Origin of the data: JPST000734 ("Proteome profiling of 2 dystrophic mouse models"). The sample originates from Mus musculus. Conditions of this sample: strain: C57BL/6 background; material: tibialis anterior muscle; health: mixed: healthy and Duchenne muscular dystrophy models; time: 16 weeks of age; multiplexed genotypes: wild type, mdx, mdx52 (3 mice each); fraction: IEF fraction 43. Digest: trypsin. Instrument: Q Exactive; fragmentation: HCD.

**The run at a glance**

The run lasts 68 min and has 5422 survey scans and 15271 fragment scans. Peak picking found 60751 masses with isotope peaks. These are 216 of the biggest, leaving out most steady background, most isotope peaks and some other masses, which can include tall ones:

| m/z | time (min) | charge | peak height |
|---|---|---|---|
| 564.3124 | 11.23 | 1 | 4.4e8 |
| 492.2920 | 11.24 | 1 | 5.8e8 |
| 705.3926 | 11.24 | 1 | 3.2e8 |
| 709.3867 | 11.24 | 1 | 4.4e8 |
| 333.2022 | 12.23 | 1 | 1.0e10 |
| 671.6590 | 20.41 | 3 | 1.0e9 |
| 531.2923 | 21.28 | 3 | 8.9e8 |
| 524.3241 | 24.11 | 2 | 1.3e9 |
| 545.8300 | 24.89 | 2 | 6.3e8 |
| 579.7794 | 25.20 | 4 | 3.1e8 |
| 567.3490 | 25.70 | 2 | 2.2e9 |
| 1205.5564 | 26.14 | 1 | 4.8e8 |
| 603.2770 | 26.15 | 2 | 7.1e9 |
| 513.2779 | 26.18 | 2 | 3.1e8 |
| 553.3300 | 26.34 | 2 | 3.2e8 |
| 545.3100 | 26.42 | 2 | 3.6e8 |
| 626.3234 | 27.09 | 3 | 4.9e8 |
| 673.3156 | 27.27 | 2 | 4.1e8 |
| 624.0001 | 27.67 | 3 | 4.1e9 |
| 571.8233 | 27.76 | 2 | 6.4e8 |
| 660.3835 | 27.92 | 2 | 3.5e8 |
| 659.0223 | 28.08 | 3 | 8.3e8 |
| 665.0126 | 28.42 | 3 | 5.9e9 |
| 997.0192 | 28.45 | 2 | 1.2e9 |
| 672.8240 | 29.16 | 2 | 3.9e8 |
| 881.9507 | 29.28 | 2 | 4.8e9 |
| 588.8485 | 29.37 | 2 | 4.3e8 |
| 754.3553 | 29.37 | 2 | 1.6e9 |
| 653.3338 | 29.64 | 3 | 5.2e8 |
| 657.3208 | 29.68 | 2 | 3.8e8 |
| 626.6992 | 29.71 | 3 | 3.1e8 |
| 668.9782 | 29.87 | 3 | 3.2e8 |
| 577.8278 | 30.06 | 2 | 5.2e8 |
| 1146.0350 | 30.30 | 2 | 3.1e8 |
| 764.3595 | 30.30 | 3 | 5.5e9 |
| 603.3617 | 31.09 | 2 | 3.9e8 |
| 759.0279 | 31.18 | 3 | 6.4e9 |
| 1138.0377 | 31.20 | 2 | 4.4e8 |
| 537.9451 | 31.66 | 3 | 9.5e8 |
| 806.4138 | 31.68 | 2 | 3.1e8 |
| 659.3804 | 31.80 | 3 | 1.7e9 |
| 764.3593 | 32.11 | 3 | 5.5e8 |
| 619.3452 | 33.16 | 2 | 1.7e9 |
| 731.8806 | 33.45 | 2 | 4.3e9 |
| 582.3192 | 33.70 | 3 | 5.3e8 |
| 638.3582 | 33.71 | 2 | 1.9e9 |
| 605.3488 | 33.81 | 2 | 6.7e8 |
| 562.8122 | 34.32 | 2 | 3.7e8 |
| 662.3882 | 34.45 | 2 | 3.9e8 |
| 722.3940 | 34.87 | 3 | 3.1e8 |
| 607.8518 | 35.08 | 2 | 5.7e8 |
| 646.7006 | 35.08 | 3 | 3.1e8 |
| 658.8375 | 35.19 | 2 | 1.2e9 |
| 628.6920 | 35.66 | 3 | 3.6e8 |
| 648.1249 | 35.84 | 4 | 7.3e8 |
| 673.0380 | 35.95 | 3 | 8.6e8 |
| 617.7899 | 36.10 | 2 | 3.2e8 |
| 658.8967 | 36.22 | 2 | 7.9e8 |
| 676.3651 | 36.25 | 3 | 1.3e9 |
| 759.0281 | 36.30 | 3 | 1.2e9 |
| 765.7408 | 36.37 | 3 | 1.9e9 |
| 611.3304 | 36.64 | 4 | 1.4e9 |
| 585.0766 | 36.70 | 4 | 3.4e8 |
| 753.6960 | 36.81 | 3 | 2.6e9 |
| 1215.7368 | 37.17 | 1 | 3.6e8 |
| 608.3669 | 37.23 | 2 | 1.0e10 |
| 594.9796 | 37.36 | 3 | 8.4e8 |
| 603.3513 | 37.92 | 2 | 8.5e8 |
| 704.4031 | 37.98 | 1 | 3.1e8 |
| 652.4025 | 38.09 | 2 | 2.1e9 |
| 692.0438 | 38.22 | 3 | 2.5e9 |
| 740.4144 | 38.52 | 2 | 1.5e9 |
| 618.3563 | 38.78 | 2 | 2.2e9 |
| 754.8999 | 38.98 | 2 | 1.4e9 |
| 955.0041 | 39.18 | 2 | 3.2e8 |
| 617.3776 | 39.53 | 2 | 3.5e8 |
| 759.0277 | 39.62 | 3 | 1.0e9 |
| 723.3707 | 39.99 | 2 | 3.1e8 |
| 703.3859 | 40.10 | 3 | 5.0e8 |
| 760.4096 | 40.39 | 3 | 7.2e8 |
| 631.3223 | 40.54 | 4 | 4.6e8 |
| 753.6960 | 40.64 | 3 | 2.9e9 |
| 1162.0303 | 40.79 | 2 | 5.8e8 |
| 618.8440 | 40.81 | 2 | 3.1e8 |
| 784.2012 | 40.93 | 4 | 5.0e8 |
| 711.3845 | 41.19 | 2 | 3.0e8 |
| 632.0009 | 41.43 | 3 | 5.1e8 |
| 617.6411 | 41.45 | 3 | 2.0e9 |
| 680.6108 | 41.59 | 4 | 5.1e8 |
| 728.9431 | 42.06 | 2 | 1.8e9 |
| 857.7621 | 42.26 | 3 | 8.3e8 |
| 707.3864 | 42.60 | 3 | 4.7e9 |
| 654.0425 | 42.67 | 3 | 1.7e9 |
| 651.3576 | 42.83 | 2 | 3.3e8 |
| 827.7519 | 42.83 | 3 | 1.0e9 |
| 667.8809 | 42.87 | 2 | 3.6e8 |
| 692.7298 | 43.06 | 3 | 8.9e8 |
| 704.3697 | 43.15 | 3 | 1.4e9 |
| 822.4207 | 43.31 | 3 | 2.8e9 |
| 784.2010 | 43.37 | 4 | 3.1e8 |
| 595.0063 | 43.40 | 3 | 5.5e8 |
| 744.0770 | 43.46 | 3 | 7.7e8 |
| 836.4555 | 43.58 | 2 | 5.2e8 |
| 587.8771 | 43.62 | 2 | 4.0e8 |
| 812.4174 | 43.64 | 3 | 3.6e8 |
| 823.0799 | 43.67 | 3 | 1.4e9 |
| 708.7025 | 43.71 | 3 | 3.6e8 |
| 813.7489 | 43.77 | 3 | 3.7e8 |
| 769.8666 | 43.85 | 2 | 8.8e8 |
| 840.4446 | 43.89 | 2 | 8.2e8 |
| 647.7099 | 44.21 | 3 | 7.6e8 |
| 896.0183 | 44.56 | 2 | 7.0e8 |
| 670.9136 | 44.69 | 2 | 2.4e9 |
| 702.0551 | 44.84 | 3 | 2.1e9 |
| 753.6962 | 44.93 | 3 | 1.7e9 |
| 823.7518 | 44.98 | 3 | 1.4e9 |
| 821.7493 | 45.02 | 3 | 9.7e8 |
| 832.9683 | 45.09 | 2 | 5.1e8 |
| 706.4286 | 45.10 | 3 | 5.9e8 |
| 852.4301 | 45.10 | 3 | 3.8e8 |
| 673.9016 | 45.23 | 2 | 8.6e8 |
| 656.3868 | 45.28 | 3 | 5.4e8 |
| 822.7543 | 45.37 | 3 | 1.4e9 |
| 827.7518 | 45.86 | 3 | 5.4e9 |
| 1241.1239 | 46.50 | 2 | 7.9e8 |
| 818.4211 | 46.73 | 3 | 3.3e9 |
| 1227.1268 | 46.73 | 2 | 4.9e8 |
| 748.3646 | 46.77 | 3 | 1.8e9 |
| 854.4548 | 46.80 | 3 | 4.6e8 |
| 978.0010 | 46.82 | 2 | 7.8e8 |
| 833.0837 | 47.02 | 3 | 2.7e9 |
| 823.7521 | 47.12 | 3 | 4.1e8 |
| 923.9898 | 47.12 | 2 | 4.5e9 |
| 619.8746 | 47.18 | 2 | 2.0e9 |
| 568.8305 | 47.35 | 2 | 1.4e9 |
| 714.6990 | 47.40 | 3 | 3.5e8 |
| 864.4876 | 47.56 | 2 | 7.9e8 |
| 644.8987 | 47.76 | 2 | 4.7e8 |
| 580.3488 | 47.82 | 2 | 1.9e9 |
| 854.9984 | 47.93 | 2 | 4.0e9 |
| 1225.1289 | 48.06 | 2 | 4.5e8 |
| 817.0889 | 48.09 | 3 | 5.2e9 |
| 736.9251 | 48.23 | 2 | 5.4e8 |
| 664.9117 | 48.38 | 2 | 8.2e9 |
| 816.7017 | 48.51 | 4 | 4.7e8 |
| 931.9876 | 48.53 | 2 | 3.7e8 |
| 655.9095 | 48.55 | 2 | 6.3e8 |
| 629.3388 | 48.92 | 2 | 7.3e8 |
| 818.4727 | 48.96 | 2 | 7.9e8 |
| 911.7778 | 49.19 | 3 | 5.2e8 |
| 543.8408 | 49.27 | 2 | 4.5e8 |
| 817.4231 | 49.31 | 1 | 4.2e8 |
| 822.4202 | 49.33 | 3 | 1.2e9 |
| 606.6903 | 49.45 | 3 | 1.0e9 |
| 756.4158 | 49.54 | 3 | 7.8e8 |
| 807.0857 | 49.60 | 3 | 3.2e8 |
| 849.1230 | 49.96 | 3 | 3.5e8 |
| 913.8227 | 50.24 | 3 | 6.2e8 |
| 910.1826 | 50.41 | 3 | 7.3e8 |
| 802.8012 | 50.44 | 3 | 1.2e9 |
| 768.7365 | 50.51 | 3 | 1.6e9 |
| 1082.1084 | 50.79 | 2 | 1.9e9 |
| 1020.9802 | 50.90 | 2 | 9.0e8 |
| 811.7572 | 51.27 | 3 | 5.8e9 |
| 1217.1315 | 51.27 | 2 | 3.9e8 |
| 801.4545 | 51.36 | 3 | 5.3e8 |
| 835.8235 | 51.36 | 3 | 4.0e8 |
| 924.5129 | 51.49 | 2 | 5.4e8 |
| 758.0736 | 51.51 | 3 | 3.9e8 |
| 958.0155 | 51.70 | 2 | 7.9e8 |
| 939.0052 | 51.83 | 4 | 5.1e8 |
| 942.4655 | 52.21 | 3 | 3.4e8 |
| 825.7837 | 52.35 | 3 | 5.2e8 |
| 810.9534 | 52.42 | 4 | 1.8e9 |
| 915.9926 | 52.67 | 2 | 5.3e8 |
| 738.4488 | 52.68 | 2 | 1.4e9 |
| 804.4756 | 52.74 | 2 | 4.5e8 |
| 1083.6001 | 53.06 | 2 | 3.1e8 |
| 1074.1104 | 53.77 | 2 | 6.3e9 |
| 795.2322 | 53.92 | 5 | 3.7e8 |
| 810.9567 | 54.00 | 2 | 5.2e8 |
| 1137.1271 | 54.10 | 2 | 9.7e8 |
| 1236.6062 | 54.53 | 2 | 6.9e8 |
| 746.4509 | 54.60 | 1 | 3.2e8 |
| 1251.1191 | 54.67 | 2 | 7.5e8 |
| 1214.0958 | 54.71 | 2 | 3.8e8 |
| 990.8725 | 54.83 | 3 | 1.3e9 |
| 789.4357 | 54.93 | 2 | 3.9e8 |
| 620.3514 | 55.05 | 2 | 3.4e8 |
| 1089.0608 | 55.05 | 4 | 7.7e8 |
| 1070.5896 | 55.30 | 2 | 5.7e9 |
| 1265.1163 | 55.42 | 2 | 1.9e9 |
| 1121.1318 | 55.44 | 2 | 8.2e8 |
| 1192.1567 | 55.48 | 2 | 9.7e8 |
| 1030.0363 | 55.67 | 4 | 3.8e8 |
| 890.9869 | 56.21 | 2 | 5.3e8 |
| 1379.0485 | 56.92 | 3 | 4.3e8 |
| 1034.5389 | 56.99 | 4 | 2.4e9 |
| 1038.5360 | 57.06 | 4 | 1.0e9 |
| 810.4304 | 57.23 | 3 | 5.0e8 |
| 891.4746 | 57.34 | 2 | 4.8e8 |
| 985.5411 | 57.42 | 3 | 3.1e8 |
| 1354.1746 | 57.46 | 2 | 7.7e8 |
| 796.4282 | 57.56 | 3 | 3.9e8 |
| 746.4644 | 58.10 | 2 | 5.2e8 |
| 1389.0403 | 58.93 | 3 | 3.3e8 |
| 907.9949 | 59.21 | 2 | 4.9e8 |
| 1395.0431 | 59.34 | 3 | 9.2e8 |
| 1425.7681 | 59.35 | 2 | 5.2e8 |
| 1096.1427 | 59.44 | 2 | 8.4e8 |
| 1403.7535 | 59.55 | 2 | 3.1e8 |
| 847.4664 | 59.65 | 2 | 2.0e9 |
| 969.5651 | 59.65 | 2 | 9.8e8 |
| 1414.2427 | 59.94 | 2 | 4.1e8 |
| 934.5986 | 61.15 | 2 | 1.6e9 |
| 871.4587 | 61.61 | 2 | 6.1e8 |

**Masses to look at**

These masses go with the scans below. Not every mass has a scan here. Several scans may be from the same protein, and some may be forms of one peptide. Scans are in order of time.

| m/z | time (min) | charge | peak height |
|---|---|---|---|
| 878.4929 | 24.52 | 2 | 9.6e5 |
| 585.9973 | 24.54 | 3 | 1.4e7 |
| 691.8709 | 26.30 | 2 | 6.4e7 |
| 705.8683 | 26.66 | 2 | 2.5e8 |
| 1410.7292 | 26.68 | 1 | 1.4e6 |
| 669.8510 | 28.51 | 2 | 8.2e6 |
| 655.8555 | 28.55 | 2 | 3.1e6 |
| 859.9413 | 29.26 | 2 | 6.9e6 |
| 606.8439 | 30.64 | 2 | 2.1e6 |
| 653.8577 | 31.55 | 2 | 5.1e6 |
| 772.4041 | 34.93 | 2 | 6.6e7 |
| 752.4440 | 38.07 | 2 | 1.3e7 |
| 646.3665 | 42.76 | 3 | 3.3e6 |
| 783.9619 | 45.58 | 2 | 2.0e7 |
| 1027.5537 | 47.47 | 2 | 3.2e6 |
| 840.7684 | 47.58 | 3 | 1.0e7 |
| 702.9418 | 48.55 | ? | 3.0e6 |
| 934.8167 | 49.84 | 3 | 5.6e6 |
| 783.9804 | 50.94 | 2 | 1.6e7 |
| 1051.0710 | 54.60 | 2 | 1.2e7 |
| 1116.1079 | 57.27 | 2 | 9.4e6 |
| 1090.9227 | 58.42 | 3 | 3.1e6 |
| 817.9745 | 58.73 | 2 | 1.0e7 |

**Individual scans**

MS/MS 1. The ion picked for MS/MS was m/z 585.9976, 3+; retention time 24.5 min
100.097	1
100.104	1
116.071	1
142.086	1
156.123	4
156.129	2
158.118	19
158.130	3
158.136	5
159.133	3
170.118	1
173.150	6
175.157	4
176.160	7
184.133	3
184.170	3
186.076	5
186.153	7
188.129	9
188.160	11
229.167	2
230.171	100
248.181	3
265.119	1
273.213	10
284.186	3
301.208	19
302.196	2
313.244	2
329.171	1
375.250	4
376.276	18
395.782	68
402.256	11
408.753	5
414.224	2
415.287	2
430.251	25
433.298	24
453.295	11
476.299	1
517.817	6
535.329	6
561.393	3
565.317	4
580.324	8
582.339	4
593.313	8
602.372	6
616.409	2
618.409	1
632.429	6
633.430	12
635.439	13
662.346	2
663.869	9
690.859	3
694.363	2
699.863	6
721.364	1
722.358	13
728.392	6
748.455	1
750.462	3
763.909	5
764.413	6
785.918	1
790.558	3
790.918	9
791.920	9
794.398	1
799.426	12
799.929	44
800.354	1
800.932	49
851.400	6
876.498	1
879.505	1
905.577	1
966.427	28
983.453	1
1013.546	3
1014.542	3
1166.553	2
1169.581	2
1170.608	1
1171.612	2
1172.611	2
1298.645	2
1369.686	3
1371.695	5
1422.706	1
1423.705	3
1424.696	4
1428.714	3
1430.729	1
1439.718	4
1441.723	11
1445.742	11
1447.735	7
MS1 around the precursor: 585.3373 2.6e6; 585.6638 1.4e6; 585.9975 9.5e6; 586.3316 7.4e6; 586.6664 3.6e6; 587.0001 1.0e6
Suggested sequence: [+229.1629]-AEYEEDK[+229.1629]GK[+229.1629]
Probability correct: 99%
Source protein: Nebulin (Neb, A0A571BF58)
Fragment annotation:
cleaved tag: 230.171
y3²⁺: 395.782
b6: 966.427
b2: 430.251
y2: 433.298
b1: 301.208
y1: 376.276
b4: 722.358
y4²⁺: 453.295
a2: 402.256
a1: 273.213
y7²⁺: 663.869
parent-NH3³⁺: 580.324
b3: 593.313
y5²⁺: 517.817
y8²⁺: 728.392
b5: 851.400
a3: 565.317
y6²⁺: 582.339
b8²⁺: 690.859
y3: 790.558
b7²⁺: 662.346
a4: 694.363
y2-H2O: 415.287
y4: 905.577

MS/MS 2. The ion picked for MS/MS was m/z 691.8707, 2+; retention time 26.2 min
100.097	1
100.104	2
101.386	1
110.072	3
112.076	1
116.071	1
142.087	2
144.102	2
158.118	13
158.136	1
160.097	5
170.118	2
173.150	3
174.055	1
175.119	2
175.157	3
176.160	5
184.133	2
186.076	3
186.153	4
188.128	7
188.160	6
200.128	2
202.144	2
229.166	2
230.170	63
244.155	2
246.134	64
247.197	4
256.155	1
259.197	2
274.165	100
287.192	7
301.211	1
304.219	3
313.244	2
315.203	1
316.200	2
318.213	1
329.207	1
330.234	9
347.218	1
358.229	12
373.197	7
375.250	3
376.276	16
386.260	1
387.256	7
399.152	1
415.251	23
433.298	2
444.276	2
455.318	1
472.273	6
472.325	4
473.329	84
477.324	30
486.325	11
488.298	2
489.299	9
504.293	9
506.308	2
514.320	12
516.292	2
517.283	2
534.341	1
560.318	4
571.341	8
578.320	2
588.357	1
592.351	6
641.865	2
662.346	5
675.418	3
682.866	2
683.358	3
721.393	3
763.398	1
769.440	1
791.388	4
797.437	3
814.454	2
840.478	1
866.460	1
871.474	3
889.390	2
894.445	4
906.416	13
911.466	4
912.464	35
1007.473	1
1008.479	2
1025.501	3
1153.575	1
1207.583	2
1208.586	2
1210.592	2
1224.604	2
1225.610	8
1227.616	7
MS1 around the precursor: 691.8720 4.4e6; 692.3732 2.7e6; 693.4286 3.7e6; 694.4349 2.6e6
Suggested sequence: [+229.1629]-QNW[+3.9949]EDTK[+229.1629]
Probability correct: 90%
Source protein: Nebulin (Neb, A0A571BF58)
Fragment annotation:
cleaved tag: 230.170
y2: 477.324
y1: 376.276
b5: 906.416
b1: 358.229
a1: 330.234
y3: 592.351
b2: 472.273
b3: 662.346
y5-NH3: 894.445
b4: 791.388
y5: 911.466
y6: 1025.501
parent-NH3²⁺: 683.358
y4: 721.393
y6-NH3: 1008.479
b5-NH3: 889.390
a2: 444.276
parent-H2O²⁺: 682.866
a4: 763.398
b6: 1007.473

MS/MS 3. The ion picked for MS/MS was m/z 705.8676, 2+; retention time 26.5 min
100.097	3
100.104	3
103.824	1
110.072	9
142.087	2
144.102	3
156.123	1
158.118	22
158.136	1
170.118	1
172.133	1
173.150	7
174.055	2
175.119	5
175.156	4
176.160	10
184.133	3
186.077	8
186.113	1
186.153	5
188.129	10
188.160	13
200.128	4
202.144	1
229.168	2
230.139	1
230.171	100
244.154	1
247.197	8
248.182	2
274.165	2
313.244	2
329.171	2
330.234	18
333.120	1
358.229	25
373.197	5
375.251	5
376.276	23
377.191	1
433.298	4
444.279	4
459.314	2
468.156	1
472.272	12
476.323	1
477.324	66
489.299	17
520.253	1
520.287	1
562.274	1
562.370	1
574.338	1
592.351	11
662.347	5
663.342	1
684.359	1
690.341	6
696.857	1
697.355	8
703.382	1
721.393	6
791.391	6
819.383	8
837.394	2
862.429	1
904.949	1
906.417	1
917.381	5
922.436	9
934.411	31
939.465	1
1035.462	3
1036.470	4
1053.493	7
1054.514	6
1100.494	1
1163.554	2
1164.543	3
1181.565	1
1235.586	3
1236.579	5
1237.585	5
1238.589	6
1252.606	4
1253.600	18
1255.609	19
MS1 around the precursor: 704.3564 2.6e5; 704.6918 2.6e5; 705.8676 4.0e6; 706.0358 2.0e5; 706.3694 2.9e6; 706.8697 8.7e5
Against scan 2, this peptide measures about 27.99 Da heavier. Recurring here: that scan's b1, b2, y1, y2, y3 and y4. Shifted by that mass: scan 2's b3 to 690.341, b4 to 819.383, b5 to 934.411, b6 to 1035.462, y5 to 939.465.
Suggested sequence: [+229.1629]-QNW[+31.9898]EDTK[+229.1629]
Probability correct: 90%
Source protein: Nebulin (Neb, A0A571BF58)
Fragment annotation:
cleaved tag: 230.171
y2: 477.324
b5: 934.411
b1: 358.229
y1: 376.276
a1: 330.234
b2: 472.272
y3: 592.351
y5-NH3: 922.436
b4: 819.383
parent-NH3²⁺: 697.355
b3: 690.341
a4: 791.391
y4: 721.393
b5-NH3: 917.381
a3: 662.347
a2: 444.279
y6-NH3: 1036.470
b6: 1035.462
y2-H2O: 459.314
y5: 939.465
parent-H2O²⁺: 696.857
int. NW[+31.9898]: 333.120
y4-H2O: 703.382
y3-H2O: 574.338
a5: 906.417

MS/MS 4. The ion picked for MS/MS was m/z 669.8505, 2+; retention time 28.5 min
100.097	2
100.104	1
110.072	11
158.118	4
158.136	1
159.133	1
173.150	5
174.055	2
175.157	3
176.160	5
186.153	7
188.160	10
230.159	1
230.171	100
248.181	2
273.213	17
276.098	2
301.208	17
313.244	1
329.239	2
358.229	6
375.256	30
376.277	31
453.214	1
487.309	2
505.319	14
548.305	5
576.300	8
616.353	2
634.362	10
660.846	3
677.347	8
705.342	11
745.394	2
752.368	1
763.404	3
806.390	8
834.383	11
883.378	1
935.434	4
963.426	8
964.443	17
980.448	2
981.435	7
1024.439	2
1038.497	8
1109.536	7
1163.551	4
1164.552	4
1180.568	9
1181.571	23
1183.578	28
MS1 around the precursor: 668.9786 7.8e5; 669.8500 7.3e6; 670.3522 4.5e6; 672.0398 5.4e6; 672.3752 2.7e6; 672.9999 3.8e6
Suggested sequence: [+229.1629]-AGW[+31.9898]EEEK[+229.1629]
Probability correct: 90%
Source protein: Nebulin (Neb, A0A571BF58)
Fragment annotation:
cleaved tag: 230.171
y1: 376.277
b1: 301.208
a1: 273.213
y5-NH3: 964.443
y2: 505.319
b4: 705.342
b5: 834.383
y3: 634.362
b6: 963.426
b3: 576.300
y6: 1038.497
a5: 806.390
a4: 677.347
b2: 358.229
a3: 548.305
a6: 935.434
y4: 763.404
parent-H2O²⁺: 660.846
y4-H2O: 745.394
y2-H2O: 487.309
y3-H2O: 616.353

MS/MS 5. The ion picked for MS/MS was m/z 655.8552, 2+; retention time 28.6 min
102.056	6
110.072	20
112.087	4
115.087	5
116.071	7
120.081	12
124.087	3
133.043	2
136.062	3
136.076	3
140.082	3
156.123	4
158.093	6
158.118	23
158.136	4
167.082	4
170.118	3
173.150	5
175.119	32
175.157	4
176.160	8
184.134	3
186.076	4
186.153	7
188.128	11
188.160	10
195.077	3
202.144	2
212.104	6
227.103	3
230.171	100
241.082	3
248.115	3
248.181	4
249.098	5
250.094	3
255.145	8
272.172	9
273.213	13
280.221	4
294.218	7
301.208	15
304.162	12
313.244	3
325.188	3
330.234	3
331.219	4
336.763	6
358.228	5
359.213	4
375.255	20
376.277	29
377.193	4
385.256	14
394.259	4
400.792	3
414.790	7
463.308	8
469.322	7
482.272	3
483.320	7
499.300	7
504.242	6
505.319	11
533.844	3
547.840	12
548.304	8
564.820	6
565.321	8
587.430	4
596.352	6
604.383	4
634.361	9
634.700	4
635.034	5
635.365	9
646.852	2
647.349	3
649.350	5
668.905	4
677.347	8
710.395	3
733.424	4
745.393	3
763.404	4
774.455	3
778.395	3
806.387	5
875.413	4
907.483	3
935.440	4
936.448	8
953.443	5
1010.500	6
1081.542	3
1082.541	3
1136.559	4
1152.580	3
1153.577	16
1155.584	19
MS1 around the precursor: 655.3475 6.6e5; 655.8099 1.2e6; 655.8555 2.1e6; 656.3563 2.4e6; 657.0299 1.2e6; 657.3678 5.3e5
Relative to scan 4, the neutral mass is about 27.99 Da lighter. Recurring here: that scan's b1, b2, y1, y2, y3 and y4. Moved by the same mass: scan 4's b3 to 548.304, b4 to 677.347, b5 to 806.387, b6 to 935.440, y6 to 1010.500.
Suggested sequence: [+229.1629]-AGW[+3.9949]EEEK[+229.1629]
Probability correct: 90%
Source protein: Nebulin (Neb, A0A571BF58)
Fragment annotation:
cleaved tag: 230.171
y1: 376.277
b1: 301.208
a1: 273.213
y2: 505.319
y3: 634.361
b4: 677.347
b3: 548.304
y5-NH3: 936.448
y6: 1010.500
Imm-E: 102.056
a4: 649.350
b5: 806.387
b2: 358.228
y4: 763.404
b6: 935.440
parent-H2O²⁺ iso1: 647.349
a2: 330.234
y4-H2O: 745.393
a5: 778.395
parent-H2O²⁺: 646.852

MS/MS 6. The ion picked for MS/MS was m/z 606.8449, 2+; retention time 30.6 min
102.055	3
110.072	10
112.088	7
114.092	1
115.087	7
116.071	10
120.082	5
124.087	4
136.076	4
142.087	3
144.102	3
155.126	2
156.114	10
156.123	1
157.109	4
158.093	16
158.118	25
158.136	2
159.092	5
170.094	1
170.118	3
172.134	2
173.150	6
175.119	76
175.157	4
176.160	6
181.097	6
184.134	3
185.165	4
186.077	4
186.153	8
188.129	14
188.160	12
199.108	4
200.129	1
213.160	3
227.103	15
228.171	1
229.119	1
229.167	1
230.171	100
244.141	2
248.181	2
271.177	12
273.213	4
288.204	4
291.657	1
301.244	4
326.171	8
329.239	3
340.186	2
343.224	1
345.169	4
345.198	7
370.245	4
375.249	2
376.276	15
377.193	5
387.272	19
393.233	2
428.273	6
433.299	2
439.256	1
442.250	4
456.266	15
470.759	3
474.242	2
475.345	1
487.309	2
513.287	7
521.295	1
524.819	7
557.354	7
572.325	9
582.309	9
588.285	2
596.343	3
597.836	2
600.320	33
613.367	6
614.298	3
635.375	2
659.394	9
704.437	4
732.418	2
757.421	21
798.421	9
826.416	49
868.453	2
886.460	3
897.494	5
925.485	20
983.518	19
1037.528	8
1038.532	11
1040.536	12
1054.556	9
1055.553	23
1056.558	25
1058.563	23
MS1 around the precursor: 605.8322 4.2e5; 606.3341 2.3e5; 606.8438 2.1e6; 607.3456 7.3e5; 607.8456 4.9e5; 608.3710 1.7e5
Suggested sequence: [+229.1629]-PEGSPEVLR
Probability correct: 99%
Source protein: Nebulin (Neb, A0A571BF58)
Fragment annotation:
cleaved tag: 230.171
y1: 175.119
b6: 826.416
b4: 600.320
y7: 757.421
b7: 925.485
y3: 387.272
y1-NH3: 158.093
b2: 456.266
y2-NH3: 271.177
a4: 572.325
b4-H2O: 582.309
a6: 798.421
int. PEV: 326.171
Imm-R-NH3: 112.088
b3: 513.287
y5: 613.367
a2: 428.273
a7: 897.494
y2: 288.204
y3-NH3: 370.245
y1-H2O: 157.109
y5-NH3: 596.343
Imm-E: 102.055
y8: 886.460
y8-H2O: 868.453
parent-H2O²⁺: 597.836
int. PEVL: 439.256

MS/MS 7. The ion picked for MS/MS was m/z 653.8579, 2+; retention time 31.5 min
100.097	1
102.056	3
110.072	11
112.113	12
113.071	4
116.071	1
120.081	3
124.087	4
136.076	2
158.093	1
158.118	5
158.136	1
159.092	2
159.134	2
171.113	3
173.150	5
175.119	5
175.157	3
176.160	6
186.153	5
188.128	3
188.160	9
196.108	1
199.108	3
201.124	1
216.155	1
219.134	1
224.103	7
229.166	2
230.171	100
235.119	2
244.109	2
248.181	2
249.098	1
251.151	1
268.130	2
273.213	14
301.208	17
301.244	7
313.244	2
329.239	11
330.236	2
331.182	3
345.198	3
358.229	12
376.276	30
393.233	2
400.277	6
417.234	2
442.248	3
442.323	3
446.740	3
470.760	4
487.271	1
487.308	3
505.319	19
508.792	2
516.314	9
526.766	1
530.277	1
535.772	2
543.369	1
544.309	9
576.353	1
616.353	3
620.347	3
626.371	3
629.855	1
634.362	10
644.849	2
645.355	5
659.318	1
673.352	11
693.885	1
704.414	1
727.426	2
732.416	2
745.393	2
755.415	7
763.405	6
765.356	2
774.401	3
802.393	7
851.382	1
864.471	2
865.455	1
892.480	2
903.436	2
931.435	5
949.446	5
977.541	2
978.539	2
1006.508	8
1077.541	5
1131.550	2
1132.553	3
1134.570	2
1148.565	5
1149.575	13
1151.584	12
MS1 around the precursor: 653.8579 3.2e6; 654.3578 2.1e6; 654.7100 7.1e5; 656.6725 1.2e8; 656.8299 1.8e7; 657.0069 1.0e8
Compared with scan 5, the neutral mass is about 3.99 Da lighter. The peaks in common include scan 5's b1, b2, y1, y2, y3 and y4. Shifted by that mass: that scan's b3 to 544.309, b4 to 673.352, b5 to 802.393, b6 to 931.435, y6 to 1006.508.
Suggested sequence: [+229.1629]-AGWEEEK[+229.1629]
Probability correct: 99%
Source protein: Nebulin (Neb, A0A571BF58)
Fragment annotation:
cleaved tag: 230.171
y1: 376.276
y2: 505.319
b1: 301.208
a1: 273.213
b2: 358.229
b4: 673.352
y3: 634.362
a3: 516.314
b3: 544.309
y6: 1006.508
b5: 802.393
y4: 763.405
b6: 931.435
a4: 645.355
y3-H2O: 616.353
y2-H2O: 487.308
a5: 774.401
Imm-E: 102.056
a2: 330.236
a6: 903.436
y4-H2O: 745.393
parent-H2O²⁺: 644.849
Imm-W: 159.092

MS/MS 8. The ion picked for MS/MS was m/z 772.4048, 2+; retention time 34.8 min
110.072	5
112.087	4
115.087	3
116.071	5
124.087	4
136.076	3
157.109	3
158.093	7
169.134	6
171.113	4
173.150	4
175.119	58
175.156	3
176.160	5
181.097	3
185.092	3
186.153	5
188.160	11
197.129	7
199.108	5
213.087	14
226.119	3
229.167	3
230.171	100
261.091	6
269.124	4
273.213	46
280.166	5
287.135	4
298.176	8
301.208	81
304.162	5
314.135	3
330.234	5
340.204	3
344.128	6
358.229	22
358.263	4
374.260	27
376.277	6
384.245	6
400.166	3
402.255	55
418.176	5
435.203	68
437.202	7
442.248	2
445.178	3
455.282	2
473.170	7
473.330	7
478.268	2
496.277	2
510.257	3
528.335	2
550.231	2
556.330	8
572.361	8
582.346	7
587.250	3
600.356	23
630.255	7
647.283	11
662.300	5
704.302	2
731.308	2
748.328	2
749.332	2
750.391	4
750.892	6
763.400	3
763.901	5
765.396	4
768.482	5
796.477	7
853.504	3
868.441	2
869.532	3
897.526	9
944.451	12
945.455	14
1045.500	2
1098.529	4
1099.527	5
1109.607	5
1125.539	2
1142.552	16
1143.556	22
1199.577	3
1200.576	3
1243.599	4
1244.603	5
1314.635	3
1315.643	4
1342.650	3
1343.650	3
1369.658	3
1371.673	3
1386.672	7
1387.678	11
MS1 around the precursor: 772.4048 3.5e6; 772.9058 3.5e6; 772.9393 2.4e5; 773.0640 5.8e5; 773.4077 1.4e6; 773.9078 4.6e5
Suggested sequence: [+229.1629]-ATPTPVTPDMER
Probability correct: 99%
Source protein: Nebulin (Neb, A0A571BF58)
Fragment annotation:
cleaved tag: 230.171
b1: 301.208
y3: 435.203
y1: 175.119
b2: 402.255
a1: 273.213
a2: 374.260
b4: 600.356
y10 iso1: 1143.556
y10: 1142.552
int. PD: 213.087
y8 iso1: 945.455
y8: 944.451
y5: 647.283
b7: 897.526
int. TPV: 298.176
a4: 572.361
y1-NH3: 158.093
y5-NH3: 630.255
b6: 796.477
b4-H2O: 582.346
int. PV: 197.129
int. PDME: 473.170
int. PV-CO: 169.134
int. ME: 261.091
b2-H2O: 384.245
int. PDM: 344.128
y2: 304.162
int. TPV-H2O: 280.166
int. TP: 199.108
a6: 768.482
y11 iso1: 1244.603
parent-H2O²⁺ iso1: 763.901
y3-NH3: 418.176
b9: 1109.607
Imm-R-NH3: 112.087
int. TP-CO: 171.113
y2-NH3: 287.135
y11: 1243.599
y1-H2O: 157.109
a7: 869.532
int. PD-CO: 185.092
int. TPD: 314.135
int. PVTPD: 510.257
parent-H2O²⁺: 763.400
int. TPDM: 445.178
int. TP-H2O: 181.097
y6-NH3: 731.308
y6: 748.328
y4: 550.231
int. PTPVT: 496.277
y9: 1045.500

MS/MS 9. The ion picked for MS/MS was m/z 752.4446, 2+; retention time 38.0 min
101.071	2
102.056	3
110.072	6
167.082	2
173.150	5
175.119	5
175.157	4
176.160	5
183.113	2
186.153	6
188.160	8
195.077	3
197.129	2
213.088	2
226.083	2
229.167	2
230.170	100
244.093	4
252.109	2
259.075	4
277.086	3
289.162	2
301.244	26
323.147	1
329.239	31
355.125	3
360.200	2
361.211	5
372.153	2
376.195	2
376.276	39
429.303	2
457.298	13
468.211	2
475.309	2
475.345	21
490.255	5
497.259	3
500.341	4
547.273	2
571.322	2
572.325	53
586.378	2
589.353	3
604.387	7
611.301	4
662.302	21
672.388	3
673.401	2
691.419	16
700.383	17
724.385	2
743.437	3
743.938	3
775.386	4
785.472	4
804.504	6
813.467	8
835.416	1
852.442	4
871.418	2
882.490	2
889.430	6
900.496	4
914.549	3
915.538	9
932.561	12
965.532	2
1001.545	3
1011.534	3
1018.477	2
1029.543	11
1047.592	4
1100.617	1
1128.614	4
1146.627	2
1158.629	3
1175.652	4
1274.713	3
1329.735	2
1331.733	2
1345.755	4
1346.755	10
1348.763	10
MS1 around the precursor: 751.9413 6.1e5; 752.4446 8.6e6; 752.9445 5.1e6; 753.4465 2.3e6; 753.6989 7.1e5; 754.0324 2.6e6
Suggested sequence: [+229.1629]-VQDQLSEVK[+229.1629]
Probability correct: 99%
Source protein: Nebulin (Neb, A0A571BF58)
Fragment annotation:
cleaved tag: 230.170
b3: 572.325
y1: 376.276
b1: 329.239
a1: 301.244
y2: 475.345
b4: 700.383
y4: 691.419
b2: 457.298
y6: 932.561
b7: 1029.543
y6-NH3: 915.538
b5: 813.467
y3: 604.387
y5: 804.504
b6: 900.496
b8: 1128.614
y8: 1175.652
a5: 785.472
y7: 1047.592
int. QD: 244.093
Imm-E: 102.056
parent-NH3²⁺: 743.938
y6-H2O: 914.549
a7: 1001.545
b7-H2O: 1011.534
parent-H2O²⁺: 743.437
y8-NH3: 1158.629
a4: 672.388
a2: 429.303
b6-H2O: 882.490
int. QDQ: 372.153
y3-H2O: 586.378
Imm-Q: 101.071
a8: 1100.617

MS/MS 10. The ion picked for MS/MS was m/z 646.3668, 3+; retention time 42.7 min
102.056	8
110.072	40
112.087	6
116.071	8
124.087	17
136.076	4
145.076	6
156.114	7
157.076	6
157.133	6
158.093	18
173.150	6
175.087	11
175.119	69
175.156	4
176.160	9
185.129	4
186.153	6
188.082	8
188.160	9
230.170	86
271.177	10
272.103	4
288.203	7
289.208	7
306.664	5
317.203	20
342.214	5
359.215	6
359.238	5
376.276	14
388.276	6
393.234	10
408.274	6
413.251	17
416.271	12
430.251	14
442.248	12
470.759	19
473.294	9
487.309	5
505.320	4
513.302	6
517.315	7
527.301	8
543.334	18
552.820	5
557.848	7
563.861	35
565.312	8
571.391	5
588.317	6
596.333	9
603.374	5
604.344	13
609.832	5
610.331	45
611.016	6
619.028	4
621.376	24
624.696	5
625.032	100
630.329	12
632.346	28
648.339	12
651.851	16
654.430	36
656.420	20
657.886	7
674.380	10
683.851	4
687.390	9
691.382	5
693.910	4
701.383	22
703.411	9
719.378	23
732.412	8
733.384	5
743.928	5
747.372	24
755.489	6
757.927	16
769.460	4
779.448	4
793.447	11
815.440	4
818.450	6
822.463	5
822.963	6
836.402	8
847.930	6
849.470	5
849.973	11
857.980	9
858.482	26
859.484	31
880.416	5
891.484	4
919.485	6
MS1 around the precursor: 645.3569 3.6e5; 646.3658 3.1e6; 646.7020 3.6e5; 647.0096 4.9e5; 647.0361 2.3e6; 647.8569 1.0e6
Suggested sequence: [+229.1629]-SVTDDK[+229.1629]DM[+15.9949]VLALR
Probability correct: 99%
Source protein: Nebulin (Neb, A0A571BF58)
Fragment annotation:
parent-CH4SO³⁺: 625.032
cleaved tag: 230.170
y1: 175.119
b7²⁺: 610.331
y6-CH4SO: 654.430
b4: 632.346
b5: 747.372
a5: 719.378
b1: 317.203
y1-NH3: 158.093
b2: 416.271
y2-NH3: 271.177
a1: 289.208
b3: 517.315
y2: 288.203
Imm-R-NH3: 112.087
a2: 388.276
int. DDK[+229.1629]: 588.317
y3: 359.238
b6²⁺: 552.820
y3-NH3: 342.214
y5: 571.391
b9²⁺: 733.384
y7-H2O: 815.440
b8²⁺: 683.851
y7-CH4SO: 769.460

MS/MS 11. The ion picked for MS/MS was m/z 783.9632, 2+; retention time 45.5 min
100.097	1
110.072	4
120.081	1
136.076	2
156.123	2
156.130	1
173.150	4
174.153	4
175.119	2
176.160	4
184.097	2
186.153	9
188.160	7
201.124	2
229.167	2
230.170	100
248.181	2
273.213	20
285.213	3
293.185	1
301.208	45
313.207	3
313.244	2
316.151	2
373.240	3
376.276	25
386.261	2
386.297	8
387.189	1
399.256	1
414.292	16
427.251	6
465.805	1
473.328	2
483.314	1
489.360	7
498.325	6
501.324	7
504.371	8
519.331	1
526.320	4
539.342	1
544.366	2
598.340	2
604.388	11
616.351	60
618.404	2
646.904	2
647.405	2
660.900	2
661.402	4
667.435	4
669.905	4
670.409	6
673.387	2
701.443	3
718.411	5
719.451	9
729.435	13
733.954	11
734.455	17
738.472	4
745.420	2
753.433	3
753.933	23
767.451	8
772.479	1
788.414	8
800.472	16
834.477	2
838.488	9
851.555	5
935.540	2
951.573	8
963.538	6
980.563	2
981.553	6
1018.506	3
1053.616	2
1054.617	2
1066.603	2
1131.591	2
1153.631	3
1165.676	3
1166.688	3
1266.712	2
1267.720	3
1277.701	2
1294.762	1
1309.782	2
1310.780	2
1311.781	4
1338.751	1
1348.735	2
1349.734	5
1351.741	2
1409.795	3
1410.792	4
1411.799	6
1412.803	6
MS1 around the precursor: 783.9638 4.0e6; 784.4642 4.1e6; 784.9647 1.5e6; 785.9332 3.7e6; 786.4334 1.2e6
Suggested sequence: [+229.1629]-ALSDIAYK[+100.0160]K[+229.1629]
Probability correct: 90%
Source protein: Nebulin (Neb, A0A571BF58)
Fragment annotation:
cleaved tag: 230.170
b4: 616.351
b1: 301.208
y1: 376.276
a1: 273.213
b6: 800.472
b2: 414.292
b5: 729.435
y2: 604.388
y4: 838.488
y5: 951.573
y3: 767.451
a2: 386.297
b3: 501.324
b7: 963.538
y7: 1153.631
y8 iso1: 1267.720
a5: 701.443
Imm-Y: 136.076
a3: 473.328
b4-H2O: 598.340
y8: 1266.712
a7: 935.540
int. LS: 201.124
int. LSD: 316.151
y6: 1066.603
int. SDIA: 387.189
a6: 772.479
b3-H2O: 483.314

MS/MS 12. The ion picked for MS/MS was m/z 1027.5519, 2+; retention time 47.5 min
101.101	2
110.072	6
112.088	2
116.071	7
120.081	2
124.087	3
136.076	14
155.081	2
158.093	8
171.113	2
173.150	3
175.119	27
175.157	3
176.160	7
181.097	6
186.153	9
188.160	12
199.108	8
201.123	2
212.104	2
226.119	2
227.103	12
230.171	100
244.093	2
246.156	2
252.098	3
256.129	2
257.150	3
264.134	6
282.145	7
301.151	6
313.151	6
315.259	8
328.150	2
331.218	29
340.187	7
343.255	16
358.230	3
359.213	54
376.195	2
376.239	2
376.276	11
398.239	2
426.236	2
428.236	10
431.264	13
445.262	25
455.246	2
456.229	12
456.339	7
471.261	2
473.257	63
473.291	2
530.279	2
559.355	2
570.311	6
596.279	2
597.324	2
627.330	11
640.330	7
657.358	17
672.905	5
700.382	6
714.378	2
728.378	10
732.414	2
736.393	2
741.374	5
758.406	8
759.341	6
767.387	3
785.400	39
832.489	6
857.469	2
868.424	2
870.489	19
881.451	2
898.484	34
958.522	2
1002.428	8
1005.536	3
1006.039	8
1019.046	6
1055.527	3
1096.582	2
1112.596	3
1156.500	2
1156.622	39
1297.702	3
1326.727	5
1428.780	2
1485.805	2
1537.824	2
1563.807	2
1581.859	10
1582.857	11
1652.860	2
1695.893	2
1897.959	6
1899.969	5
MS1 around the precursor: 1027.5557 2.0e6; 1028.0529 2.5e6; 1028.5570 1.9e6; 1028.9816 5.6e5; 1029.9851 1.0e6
Suggested sequence: [+229.1629]-ENPGTGIPTTVTPEIE[+14.0157]R
Probability correct: 90%
Source protein: Nebulin (Neb, A0A571BF58)
Fragment annotation:
cleaved tag: 230.171
b2: 473.257
b1: 359.213
b6: 785.400
y10: 1156.622
b7: 898.484
a1: 331.218
y1: 175.119
a2: 445.262
a7: 870.489
y5: 657.358
y3: 431.264
int. PE: 227.103
b2-NH3: 456.229
y15 iso1: 1582.857
b4: 627.330
y15: 1581.859
b5: 728.378
int. PT: 199.108
y6: 758.406
y1-NH3: 158.093
int. PEI: 340.187
y5-NH3: 640.330
b3: 570.311
int. PGTG: 313.151
a5: 700.382
int. PT-H2O: 181.097
y2-NH3: 301.151
parent-NH3²⁺: 1019.046
y6-NH3: 741.374
y12: 1326.727
b6-H2O: 767.387
int. IE[+14.0157]: 257.150
int. NP: 212.104
b9: 1096.582
int. PGT: 256.129
y8: 958.522
int. GI: 171.113
y7: 857.469
b2-H2O: 455.246
b7-NH3: 881.451
y16: 1695.893
int. PGTGI: 426.236
int. PTTVTP: 597.324
Imm-R-NH3: 112.088
int. PG: 155.081
int. TV: 201.123
int. TPE: 328.150

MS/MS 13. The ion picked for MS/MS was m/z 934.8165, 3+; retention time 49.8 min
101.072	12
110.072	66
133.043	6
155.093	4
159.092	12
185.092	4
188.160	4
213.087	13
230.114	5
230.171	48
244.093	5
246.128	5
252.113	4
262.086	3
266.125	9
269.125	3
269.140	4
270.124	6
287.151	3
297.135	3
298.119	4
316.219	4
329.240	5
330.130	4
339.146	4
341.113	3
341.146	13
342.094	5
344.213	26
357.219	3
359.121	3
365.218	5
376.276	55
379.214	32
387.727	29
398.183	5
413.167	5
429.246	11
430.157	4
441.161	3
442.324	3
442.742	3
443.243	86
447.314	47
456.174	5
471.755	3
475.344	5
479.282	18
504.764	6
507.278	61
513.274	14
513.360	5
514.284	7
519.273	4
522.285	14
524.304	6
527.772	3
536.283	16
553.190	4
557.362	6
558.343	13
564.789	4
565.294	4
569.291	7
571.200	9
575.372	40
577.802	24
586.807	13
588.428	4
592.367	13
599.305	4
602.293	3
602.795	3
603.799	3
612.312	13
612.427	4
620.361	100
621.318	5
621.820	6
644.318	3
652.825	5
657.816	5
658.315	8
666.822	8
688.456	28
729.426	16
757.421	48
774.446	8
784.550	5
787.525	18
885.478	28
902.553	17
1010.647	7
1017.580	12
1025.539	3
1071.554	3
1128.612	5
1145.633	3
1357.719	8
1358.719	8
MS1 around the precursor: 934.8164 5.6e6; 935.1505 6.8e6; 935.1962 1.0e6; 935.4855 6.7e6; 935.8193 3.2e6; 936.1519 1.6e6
Suggested sequence: [+229.1629]-NYLHQWTC[+57.0215]LPDQN[+0.9840]DVIQAK[+229.1629]
Probability correct: 99%
Source protein: Nebulin (Neb, A0A571BF58)
Fragment annotation:
b3: 620.361
b5²⁺: 443.243
Imm-H: 110.072
b2: 507.278
y1: 376.276
cleaved tag: 230.171
b4: 757.421
y2: 447.314
y3: 575.372
b4²⁺: 379.214
y4: 688.456
b5: 885.478
b1: 344.213
b7-H2O²⁺: 577.802
a2: 479.282
y5: 787.525
y6: 902.553
b6²⁺: 536.283
a4: 729.426
int. PD: 213.087
b7²⁺: 586.807
int. PDQ: 341.146
y3-NH3: 558.343
a3: 592.367
y7: 1017.580
Imm-W: 159.092
Imm-Q: 101.072
int. HQ: 266.125
int. PDQN[+0.9840]D: 571.200
y10 iso1: 1358.719
b8²⁺: 666.822
y10: 1357.719
b8-NH3²⁺: 658.315
y3-H2O: 557.362
Imm-C(cam): 133.043
int. PDQN[+0.9840]: 456.174
int. DQ: 244.093
b8-H2O²⁺: 657.816
y8-NH3: 1128.612
a1: 316.219
int. PD-CO: 185.092
int. N[+0.9840]DV: 330.130
y8: 1145.633
int. TC[+57.0215]: 262.086
int. DQN[+0.9840]: 359.121
b6-NH3²⁺: 527.772
b6: 1071.554

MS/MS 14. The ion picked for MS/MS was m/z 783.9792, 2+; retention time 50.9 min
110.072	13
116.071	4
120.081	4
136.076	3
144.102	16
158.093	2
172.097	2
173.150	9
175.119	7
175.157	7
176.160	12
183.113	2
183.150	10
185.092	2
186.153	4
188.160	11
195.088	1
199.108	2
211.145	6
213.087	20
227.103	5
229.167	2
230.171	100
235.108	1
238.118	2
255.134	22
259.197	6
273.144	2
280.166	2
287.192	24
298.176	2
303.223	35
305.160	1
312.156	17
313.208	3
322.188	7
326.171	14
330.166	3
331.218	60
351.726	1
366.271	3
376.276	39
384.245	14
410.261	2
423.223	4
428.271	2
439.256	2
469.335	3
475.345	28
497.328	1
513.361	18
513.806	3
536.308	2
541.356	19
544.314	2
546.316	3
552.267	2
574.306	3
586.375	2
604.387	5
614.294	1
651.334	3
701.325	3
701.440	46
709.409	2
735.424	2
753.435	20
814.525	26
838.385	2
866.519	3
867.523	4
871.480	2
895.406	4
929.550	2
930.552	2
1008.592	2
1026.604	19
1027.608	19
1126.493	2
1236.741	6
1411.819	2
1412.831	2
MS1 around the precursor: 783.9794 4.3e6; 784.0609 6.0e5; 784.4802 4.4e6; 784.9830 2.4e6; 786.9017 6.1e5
Suggested sequence: [+229.1629]-TPIPDLPEVK[+229.1629]
Probability correct: 99%
Source protein: Nebulin (Neb, A0A571BF58)
Fragment annotation:
cleaved tag: 230.171
b1: 331.218
y4: 701.440
y1: 376.276
a1: 303.223
y2: 475.345
y5: 814.525
int. PD: 213.087
b5: 753.435
y7 iso1: 1027.608
b3: 541.356
y7: 1026.604
a3: 513.361
int. IPD: 326.171
int. PI-CO: 183.150
y9: 1236.741
int. PI: 211.145
int. PE: 227.103
y3: 604.387
int. PIPD: 423.223
b6 iso1: 867.523
b6: 866.519
y7²⁺: 513.806
int. PDLPEV: 651.334
b2: 428.271
int. PD-CO: 185.092
int. PE-CO: 199.108
y3-H2O: 586.375
int. PDLPE: 552.267
y6 iso1: 930.552
y6: 929.550
b5-H2O: 735.424
y7-H2O: 1008.592
b2-H2O: 410.261
int. IPDL: 439.256
int. PIPDL: 536.308

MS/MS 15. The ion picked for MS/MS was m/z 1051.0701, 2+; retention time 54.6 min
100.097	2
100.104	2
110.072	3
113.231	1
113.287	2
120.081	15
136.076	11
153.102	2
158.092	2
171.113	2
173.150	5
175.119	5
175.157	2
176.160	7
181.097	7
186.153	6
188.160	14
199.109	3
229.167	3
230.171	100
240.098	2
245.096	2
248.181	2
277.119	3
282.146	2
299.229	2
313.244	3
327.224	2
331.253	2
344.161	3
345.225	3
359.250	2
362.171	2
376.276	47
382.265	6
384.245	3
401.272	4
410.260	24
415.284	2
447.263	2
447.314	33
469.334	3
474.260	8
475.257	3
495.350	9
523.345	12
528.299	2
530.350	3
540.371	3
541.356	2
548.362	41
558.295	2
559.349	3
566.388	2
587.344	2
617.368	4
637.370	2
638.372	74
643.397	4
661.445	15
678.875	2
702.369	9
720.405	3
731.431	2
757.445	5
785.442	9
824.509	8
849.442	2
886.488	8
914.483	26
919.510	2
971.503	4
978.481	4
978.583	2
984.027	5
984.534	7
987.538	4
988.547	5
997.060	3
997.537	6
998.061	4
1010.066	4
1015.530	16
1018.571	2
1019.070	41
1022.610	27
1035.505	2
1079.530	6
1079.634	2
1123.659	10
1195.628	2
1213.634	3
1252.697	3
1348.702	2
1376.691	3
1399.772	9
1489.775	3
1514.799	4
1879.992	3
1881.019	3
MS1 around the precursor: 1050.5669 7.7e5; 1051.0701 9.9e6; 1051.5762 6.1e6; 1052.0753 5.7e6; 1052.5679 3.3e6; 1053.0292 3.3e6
Suggested sequence: [+229.1629]-PM[+15.9949]LDFETPTYITAK[+229.1629]
Probability correct: 98%
Source protein: Nebulin (Neb, A0A571BF58)
Fragment annotation:
cleaved tag: 230.171
b4-CH4SO: 638.372
y1: 376.276
y3: 548.362
parent-CH4SO²⁺: 1019.070
y2: 447.314
y7: 1022.610
b6-CH4SO: 914.483
b2-CH4SO: 410.260
b7-CH4SO: 1015.530
y4: 661.445
Imm-F: 120.081
b3-CH4SO: 523.345
Imm-Y: 136.076
y8: 1123.659
b5-CH4SO: 785.442
y10: 1399.772
b4: 702.369
b2: 474.260
y5: 824.509
b7: 1079.530
b6: 978.481
y11: 1514.799
int. PTYI: 475.257
b9-CH4SO: 1213.634
b11-CH4SO: 1489.775
int. PTY-H2O: 344.161
y9: 1252.697
y3-H2O: 530.350
b10-CH4SO: 1376.691
a3: 559.349
a1: 299.229
b5: 849.442
b1: 327.224
int. PTY: 362.171
b3: 587.344
y1-NH3: 359.250

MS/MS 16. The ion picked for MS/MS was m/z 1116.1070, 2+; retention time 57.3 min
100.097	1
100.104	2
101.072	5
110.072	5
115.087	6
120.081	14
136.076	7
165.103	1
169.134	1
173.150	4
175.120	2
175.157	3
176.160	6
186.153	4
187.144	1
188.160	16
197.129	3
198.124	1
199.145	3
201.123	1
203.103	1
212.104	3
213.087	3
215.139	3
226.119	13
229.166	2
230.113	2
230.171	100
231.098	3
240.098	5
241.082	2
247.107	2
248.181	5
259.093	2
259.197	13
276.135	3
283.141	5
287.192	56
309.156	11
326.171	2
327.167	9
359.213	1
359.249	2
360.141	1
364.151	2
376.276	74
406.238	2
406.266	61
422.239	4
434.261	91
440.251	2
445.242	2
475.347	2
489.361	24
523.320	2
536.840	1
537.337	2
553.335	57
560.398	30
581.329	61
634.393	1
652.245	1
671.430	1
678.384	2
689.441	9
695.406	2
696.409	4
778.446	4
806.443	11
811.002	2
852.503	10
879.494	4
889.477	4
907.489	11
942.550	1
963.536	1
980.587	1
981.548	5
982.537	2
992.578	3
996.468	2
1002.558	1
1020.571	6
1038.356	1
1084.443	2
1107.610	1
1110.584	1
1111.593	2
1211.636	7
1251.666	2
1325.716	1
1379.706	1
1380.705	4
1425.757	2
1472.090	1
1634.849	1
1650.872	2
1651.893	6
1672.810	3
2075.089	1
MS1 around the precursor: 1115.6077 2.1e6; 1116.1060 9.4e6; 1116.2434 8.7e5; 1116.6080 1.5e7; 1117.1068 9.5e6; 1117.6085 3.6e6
Suggested sequence: [+229.1629]-GFFPQTITQ[+0.9840]EYEAIK[+229.1629]
Probability correct: 99%
Source protein: Nebulin (Neb, A0A571BF58)
Fragment annotation:
cleaved tag: 230.171
b2: 434.261
y1: 376.276
a2: 406.266
b3: 581.329
a3: 553.335
b1: 287.192
y3: 560.398
y2: 489.361
Imm-F: 120.081
a1: 259.197
int. PQ: 226.119
b6: 907.489
b5: 806.443
int. PQT-H2O: 309.156
y5: 852.503
y4: 689.441
int. PQT: 327.167
Imm-Y: 136.076
y8: 1211.636
b7: 1020.571
y6: 981.548
Imm-Q: 101.072
b6-H2O: 889.477
a6: 879.494
a5: 778.446
int. TQ[+0.9840]-H2O: 213.087
int. TI-H2O: 197.129
int. TQ[+0.9840]: 231.098
a7: 992.578
int. QT-H2O: 212.104
int. TI: 215.139
int. PQTI: 440.251
int. Q[+0.9840]E-H2O: 241.082
b4: 678.384
y7 iso1: 1111.593
int. YEA: 364.151
y10: 1425.757
y1-NH3: 359.249
y12: 1650.872
int. QT: 230.113
int. Q[+0.9840]E: 259.093
y7: 1110.584
int. TQ[+0.9840]E: 360.141
b10: 1379.706
y4-H2O: 671.430
y6-H2O: 963.536
b7-H2O: 1002.558
int. TI-CO: 187.144
int. TQ[+0.9840]-CO: 203.103
int. PQ-CO: 198.124

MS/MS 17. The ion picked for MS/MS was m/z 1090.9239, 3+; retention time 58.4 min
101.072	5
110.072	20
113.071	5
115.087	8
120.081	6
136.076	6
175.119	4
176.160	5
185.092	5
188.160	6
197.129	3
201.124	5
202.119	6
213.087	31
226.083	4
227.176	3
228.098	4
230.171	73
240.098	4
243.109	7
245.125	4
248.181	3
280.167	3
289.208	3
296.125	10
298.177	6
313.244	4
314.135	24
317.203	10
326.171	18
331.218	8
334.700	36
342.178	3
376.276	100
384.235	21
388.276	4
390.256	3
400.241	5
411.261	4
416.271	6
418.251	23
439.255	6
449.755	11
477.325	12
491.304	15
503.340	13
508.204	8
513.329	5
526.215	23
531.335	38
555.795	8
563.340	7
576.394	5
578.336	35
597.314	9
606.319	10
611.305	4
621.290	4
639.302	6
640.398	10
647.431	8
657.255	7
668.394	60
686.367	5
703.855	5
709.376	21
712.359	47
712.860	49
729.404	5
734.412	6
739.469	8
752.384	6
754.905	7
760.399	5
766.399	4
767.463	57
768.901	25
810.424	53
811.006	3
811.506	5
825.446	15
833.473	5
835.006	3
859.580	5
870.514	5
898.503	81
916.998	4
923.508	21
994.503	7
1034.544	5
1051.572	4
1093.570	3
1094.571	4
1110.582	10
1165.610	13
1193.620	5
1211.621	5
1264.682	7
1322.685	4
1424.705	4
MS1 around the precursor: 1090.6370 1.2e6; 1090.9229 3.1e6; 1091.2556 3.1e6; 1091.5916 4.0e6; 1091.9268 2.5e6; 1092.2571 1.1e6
Suggested sequence: [+229.1629]-TSIHVMPDTPDILLSRVNQITMSDK[+229.1629] selected as M+1
Probability correct: 90%
Other contenders: [+229.1629]-TSIHVMPDTPDILLSRVN[+0.9840]QITMSDK[+229.1629] (confidence 5%)
Deamidation and a 13C precursor both add about 1 Da.
Source protein: Nebulin (Neb, A0A571BF58)
Fragment annotation, assuming the first:
y1: 376.276
b6: 898.503
cleaved tag: 230.171
b4: 668.394
b5: 767.463
y5: 810.424
b11²⁺ iso1: 712.860
b11²⁺: 712.359
b3: 531.335
b4²⁺: 334.700
y3: 578.336
int. PD: 213.087
b12²⁺: 768.901
int. PDT: 314.135
b2: 418.251
int. PDTPD: 526.215
b5²⁺: 384.235
y4: 709.376
y6: 923.508
Imm-H: 110.072
int. PDI: 326.171
y2: 491.304
b13²⁺: 825.446
a3: 503.340
y8: 1165.610
b6²⁺: 449.755
int. PDT-H2O: 296.125
a4: 640.398
b9²⁺: 606.319
b8: 1110.582
b9-H2O²⁺: 597.314
a5: 739.469
b1: 331.218
b8²⁺: 555.795
y9: 1264.682
int. NQ: 243.109
int. PDTPDI: 639.302
int. PDIL: 439.255
b2-H2O: 400.241
int. PD-CO: 185.092
y7-NH3: 1034.544
b9-H2O: 1193.620
b3-H2O: 513.329
b9: 1211.621
a6: 870.514
int. SI: 201.124
Imm-Q: 101.072
y7: 1051.572
a2: 390.256
int. IL: 227.176
int. VNQ: 342.178

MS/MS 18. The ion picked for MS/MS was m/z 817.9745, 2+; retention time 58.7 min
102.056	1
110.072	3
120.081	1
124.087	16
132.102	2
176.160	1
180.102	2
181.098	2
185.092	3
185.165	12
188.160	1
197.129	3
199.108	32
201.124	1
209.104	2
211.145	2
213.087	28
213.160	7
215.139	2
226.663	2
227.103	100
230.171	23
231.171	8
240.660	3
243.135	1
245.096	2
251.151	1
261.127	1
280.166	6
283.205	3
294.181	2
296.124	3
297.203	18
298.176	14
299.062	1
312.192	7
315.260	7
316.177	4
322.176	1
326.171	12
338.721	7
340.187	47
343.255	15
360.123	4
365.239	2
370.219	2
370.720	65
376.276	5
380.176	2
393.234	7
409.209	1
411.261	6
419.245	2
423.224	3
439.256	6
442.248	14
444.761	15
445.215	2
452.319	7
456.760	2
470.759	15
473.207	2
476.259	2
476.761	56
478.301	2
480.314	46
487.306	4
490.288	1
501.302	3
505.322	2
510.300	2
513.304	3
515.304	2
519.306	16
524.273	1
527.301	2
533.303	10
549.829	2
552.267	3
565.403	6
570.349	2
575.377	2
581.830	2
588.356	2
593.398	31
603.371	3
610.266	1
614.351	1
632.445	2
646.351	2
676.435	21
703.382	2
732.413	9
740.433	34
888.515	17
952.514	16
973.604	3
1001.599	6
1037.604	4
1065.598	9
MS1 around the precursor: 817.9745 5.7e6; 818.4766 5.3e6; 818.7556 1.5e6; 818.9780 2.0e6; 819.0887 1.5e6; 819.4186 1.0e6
Suggested sequence: [+229.1629]-IHIM[+15.9949]PDIPEIVL
Probability correct: 99%
Source protein: Nebulin (Neb, A0A571BF58)
Fragment annotation:
b6²⁺: 476.761
int. IPE: 340.187
b2: 480.314
b4: 740.433
b3: 593.398
cleaved tag: 230.171
b4-CH4SO: 676.435
b6-CH4SO: 888.515
b6: 952.514
b1: 343.255
int. PDI: 326.171
b7²⁺: 533.303
b7: 1065.598
y2: 231.171
y2-H2O: 213.160
a1: 315.260
a2: 452.319
b7-CH4SO: 1001.599
int. PEIV: 439.256
a3: 565.403
int. M[+15.9949]PD: 360.123
a7: 1037.604
int. PDIPE: 552.267
int. PDIP: 423.224
Imm-H: 110.072
b9²⁺: 646.351
b8²⁺: 581.830
y5: 570.349
int. IM[+15.9949]PD: 473.207
y1: 132.102
Imm-E: 102.056
int. IPE-H2O: 322.176

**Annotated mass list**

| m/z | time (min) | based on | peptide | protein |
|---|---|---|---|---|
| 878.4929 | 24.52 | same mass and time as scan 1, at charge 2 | [+229.1629]-AEYEEDK[+229.1629]GK[+229.1629] | Neb |
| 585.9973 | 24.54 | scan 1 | [+229.1629]-AEYEEDK[+229.1629]GK[+229.1629] | Neb |
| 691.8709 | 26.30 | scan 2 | [+229.1629]-QNW[+3.9949]EDTK[+229.1629] | Neb |
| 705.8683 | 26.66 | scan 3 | [+229.1629]-QNW[+31.9898]EDTK[+229.1629] | Neb |
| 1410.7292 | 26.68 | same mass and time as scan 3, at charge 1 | [+229.1629]-QNW[+31.9898]EDTK[+229.1629] | Neb |
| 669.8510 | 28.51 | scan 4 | [+229.1629]-AGW[+31.9898]EEEK[+229.1629] | Neb |
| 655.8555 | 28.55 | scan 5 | [+229.1629]-AGW[+3.9949]EEEK[+229.1629] | Neb |
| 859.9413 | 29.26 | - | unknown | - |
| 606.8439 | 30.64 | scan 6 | [+229.1629]-PEGSPEVLR | Neb |
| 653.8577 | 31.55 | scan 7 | [+229.1629]-AGWEEEK[+229.1629] | Neb |
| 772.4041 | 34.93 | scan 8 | [+229.1629]-ATPTPVTPDMER | Neb |
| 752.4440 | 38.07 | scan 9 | [+229.1629]-VQDQLSEVK[+229.1629] | Neb |
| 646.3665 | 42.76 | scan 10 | [+229.1629]-SVTDDK[+229.1629]DM[+15.9949]VLALR | Neb |
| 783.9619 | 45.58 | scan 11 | [+229.1629]-ALSDIAYK[+100.0160]K[+229.1629] | Neb |
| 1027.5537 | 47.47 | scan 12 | [+229.1629]-ENPGTGIPTTVTPEIE[+14.0157]R | Neb |
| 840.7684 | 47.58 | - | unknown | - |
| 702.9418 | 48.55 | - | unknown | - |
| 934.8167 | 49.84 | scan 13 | [+229.1629]-NYLHQWTC[+57.0215]LPDQN[+0.9840]DVIQAK[+229.1629] | Neb |
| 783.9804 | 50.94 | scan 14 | [+229.1629]-TPIPDLPEVK[+229.1629] | Neb |
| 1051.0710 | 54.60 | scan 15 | [+229.1629]-PM[+15.9949]LDFETPTYITAK[+229.1629] | Neb |
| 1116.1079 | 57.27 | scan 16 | [+229.1629]-GFFPQTITQ[+0.9840]EYEAIK[+229.1629] | Neb |
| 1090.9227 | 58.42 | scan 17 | [+229.1629]-TSIHVMPDTPDILLSRVNQITMSDK[+229.1629] selected as M+1 | Neb |
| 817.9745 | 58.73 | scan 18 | [+229.1629]-IHIM[+15.9949]PDIPEIVL | Neb |

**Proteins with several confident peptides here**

- Scans 1, 2, 3, 4, 5, 6, 7, 8, 9, 10, 11, 12, 13, 14, 15, 16, 17 and 18: 15 peptides of Nebulin (Neb, A0A571BF58). These scans cover residues 123-131, 169-175, 231-239, 464-478, 702-710, 1753-1777, 1781-1787, 1999-2010, 2378-2396, 4608-4616, 6354-6366, 6672-6685, 6952-6961, 6977-6993 and 7230-7241 of its 7523 residues.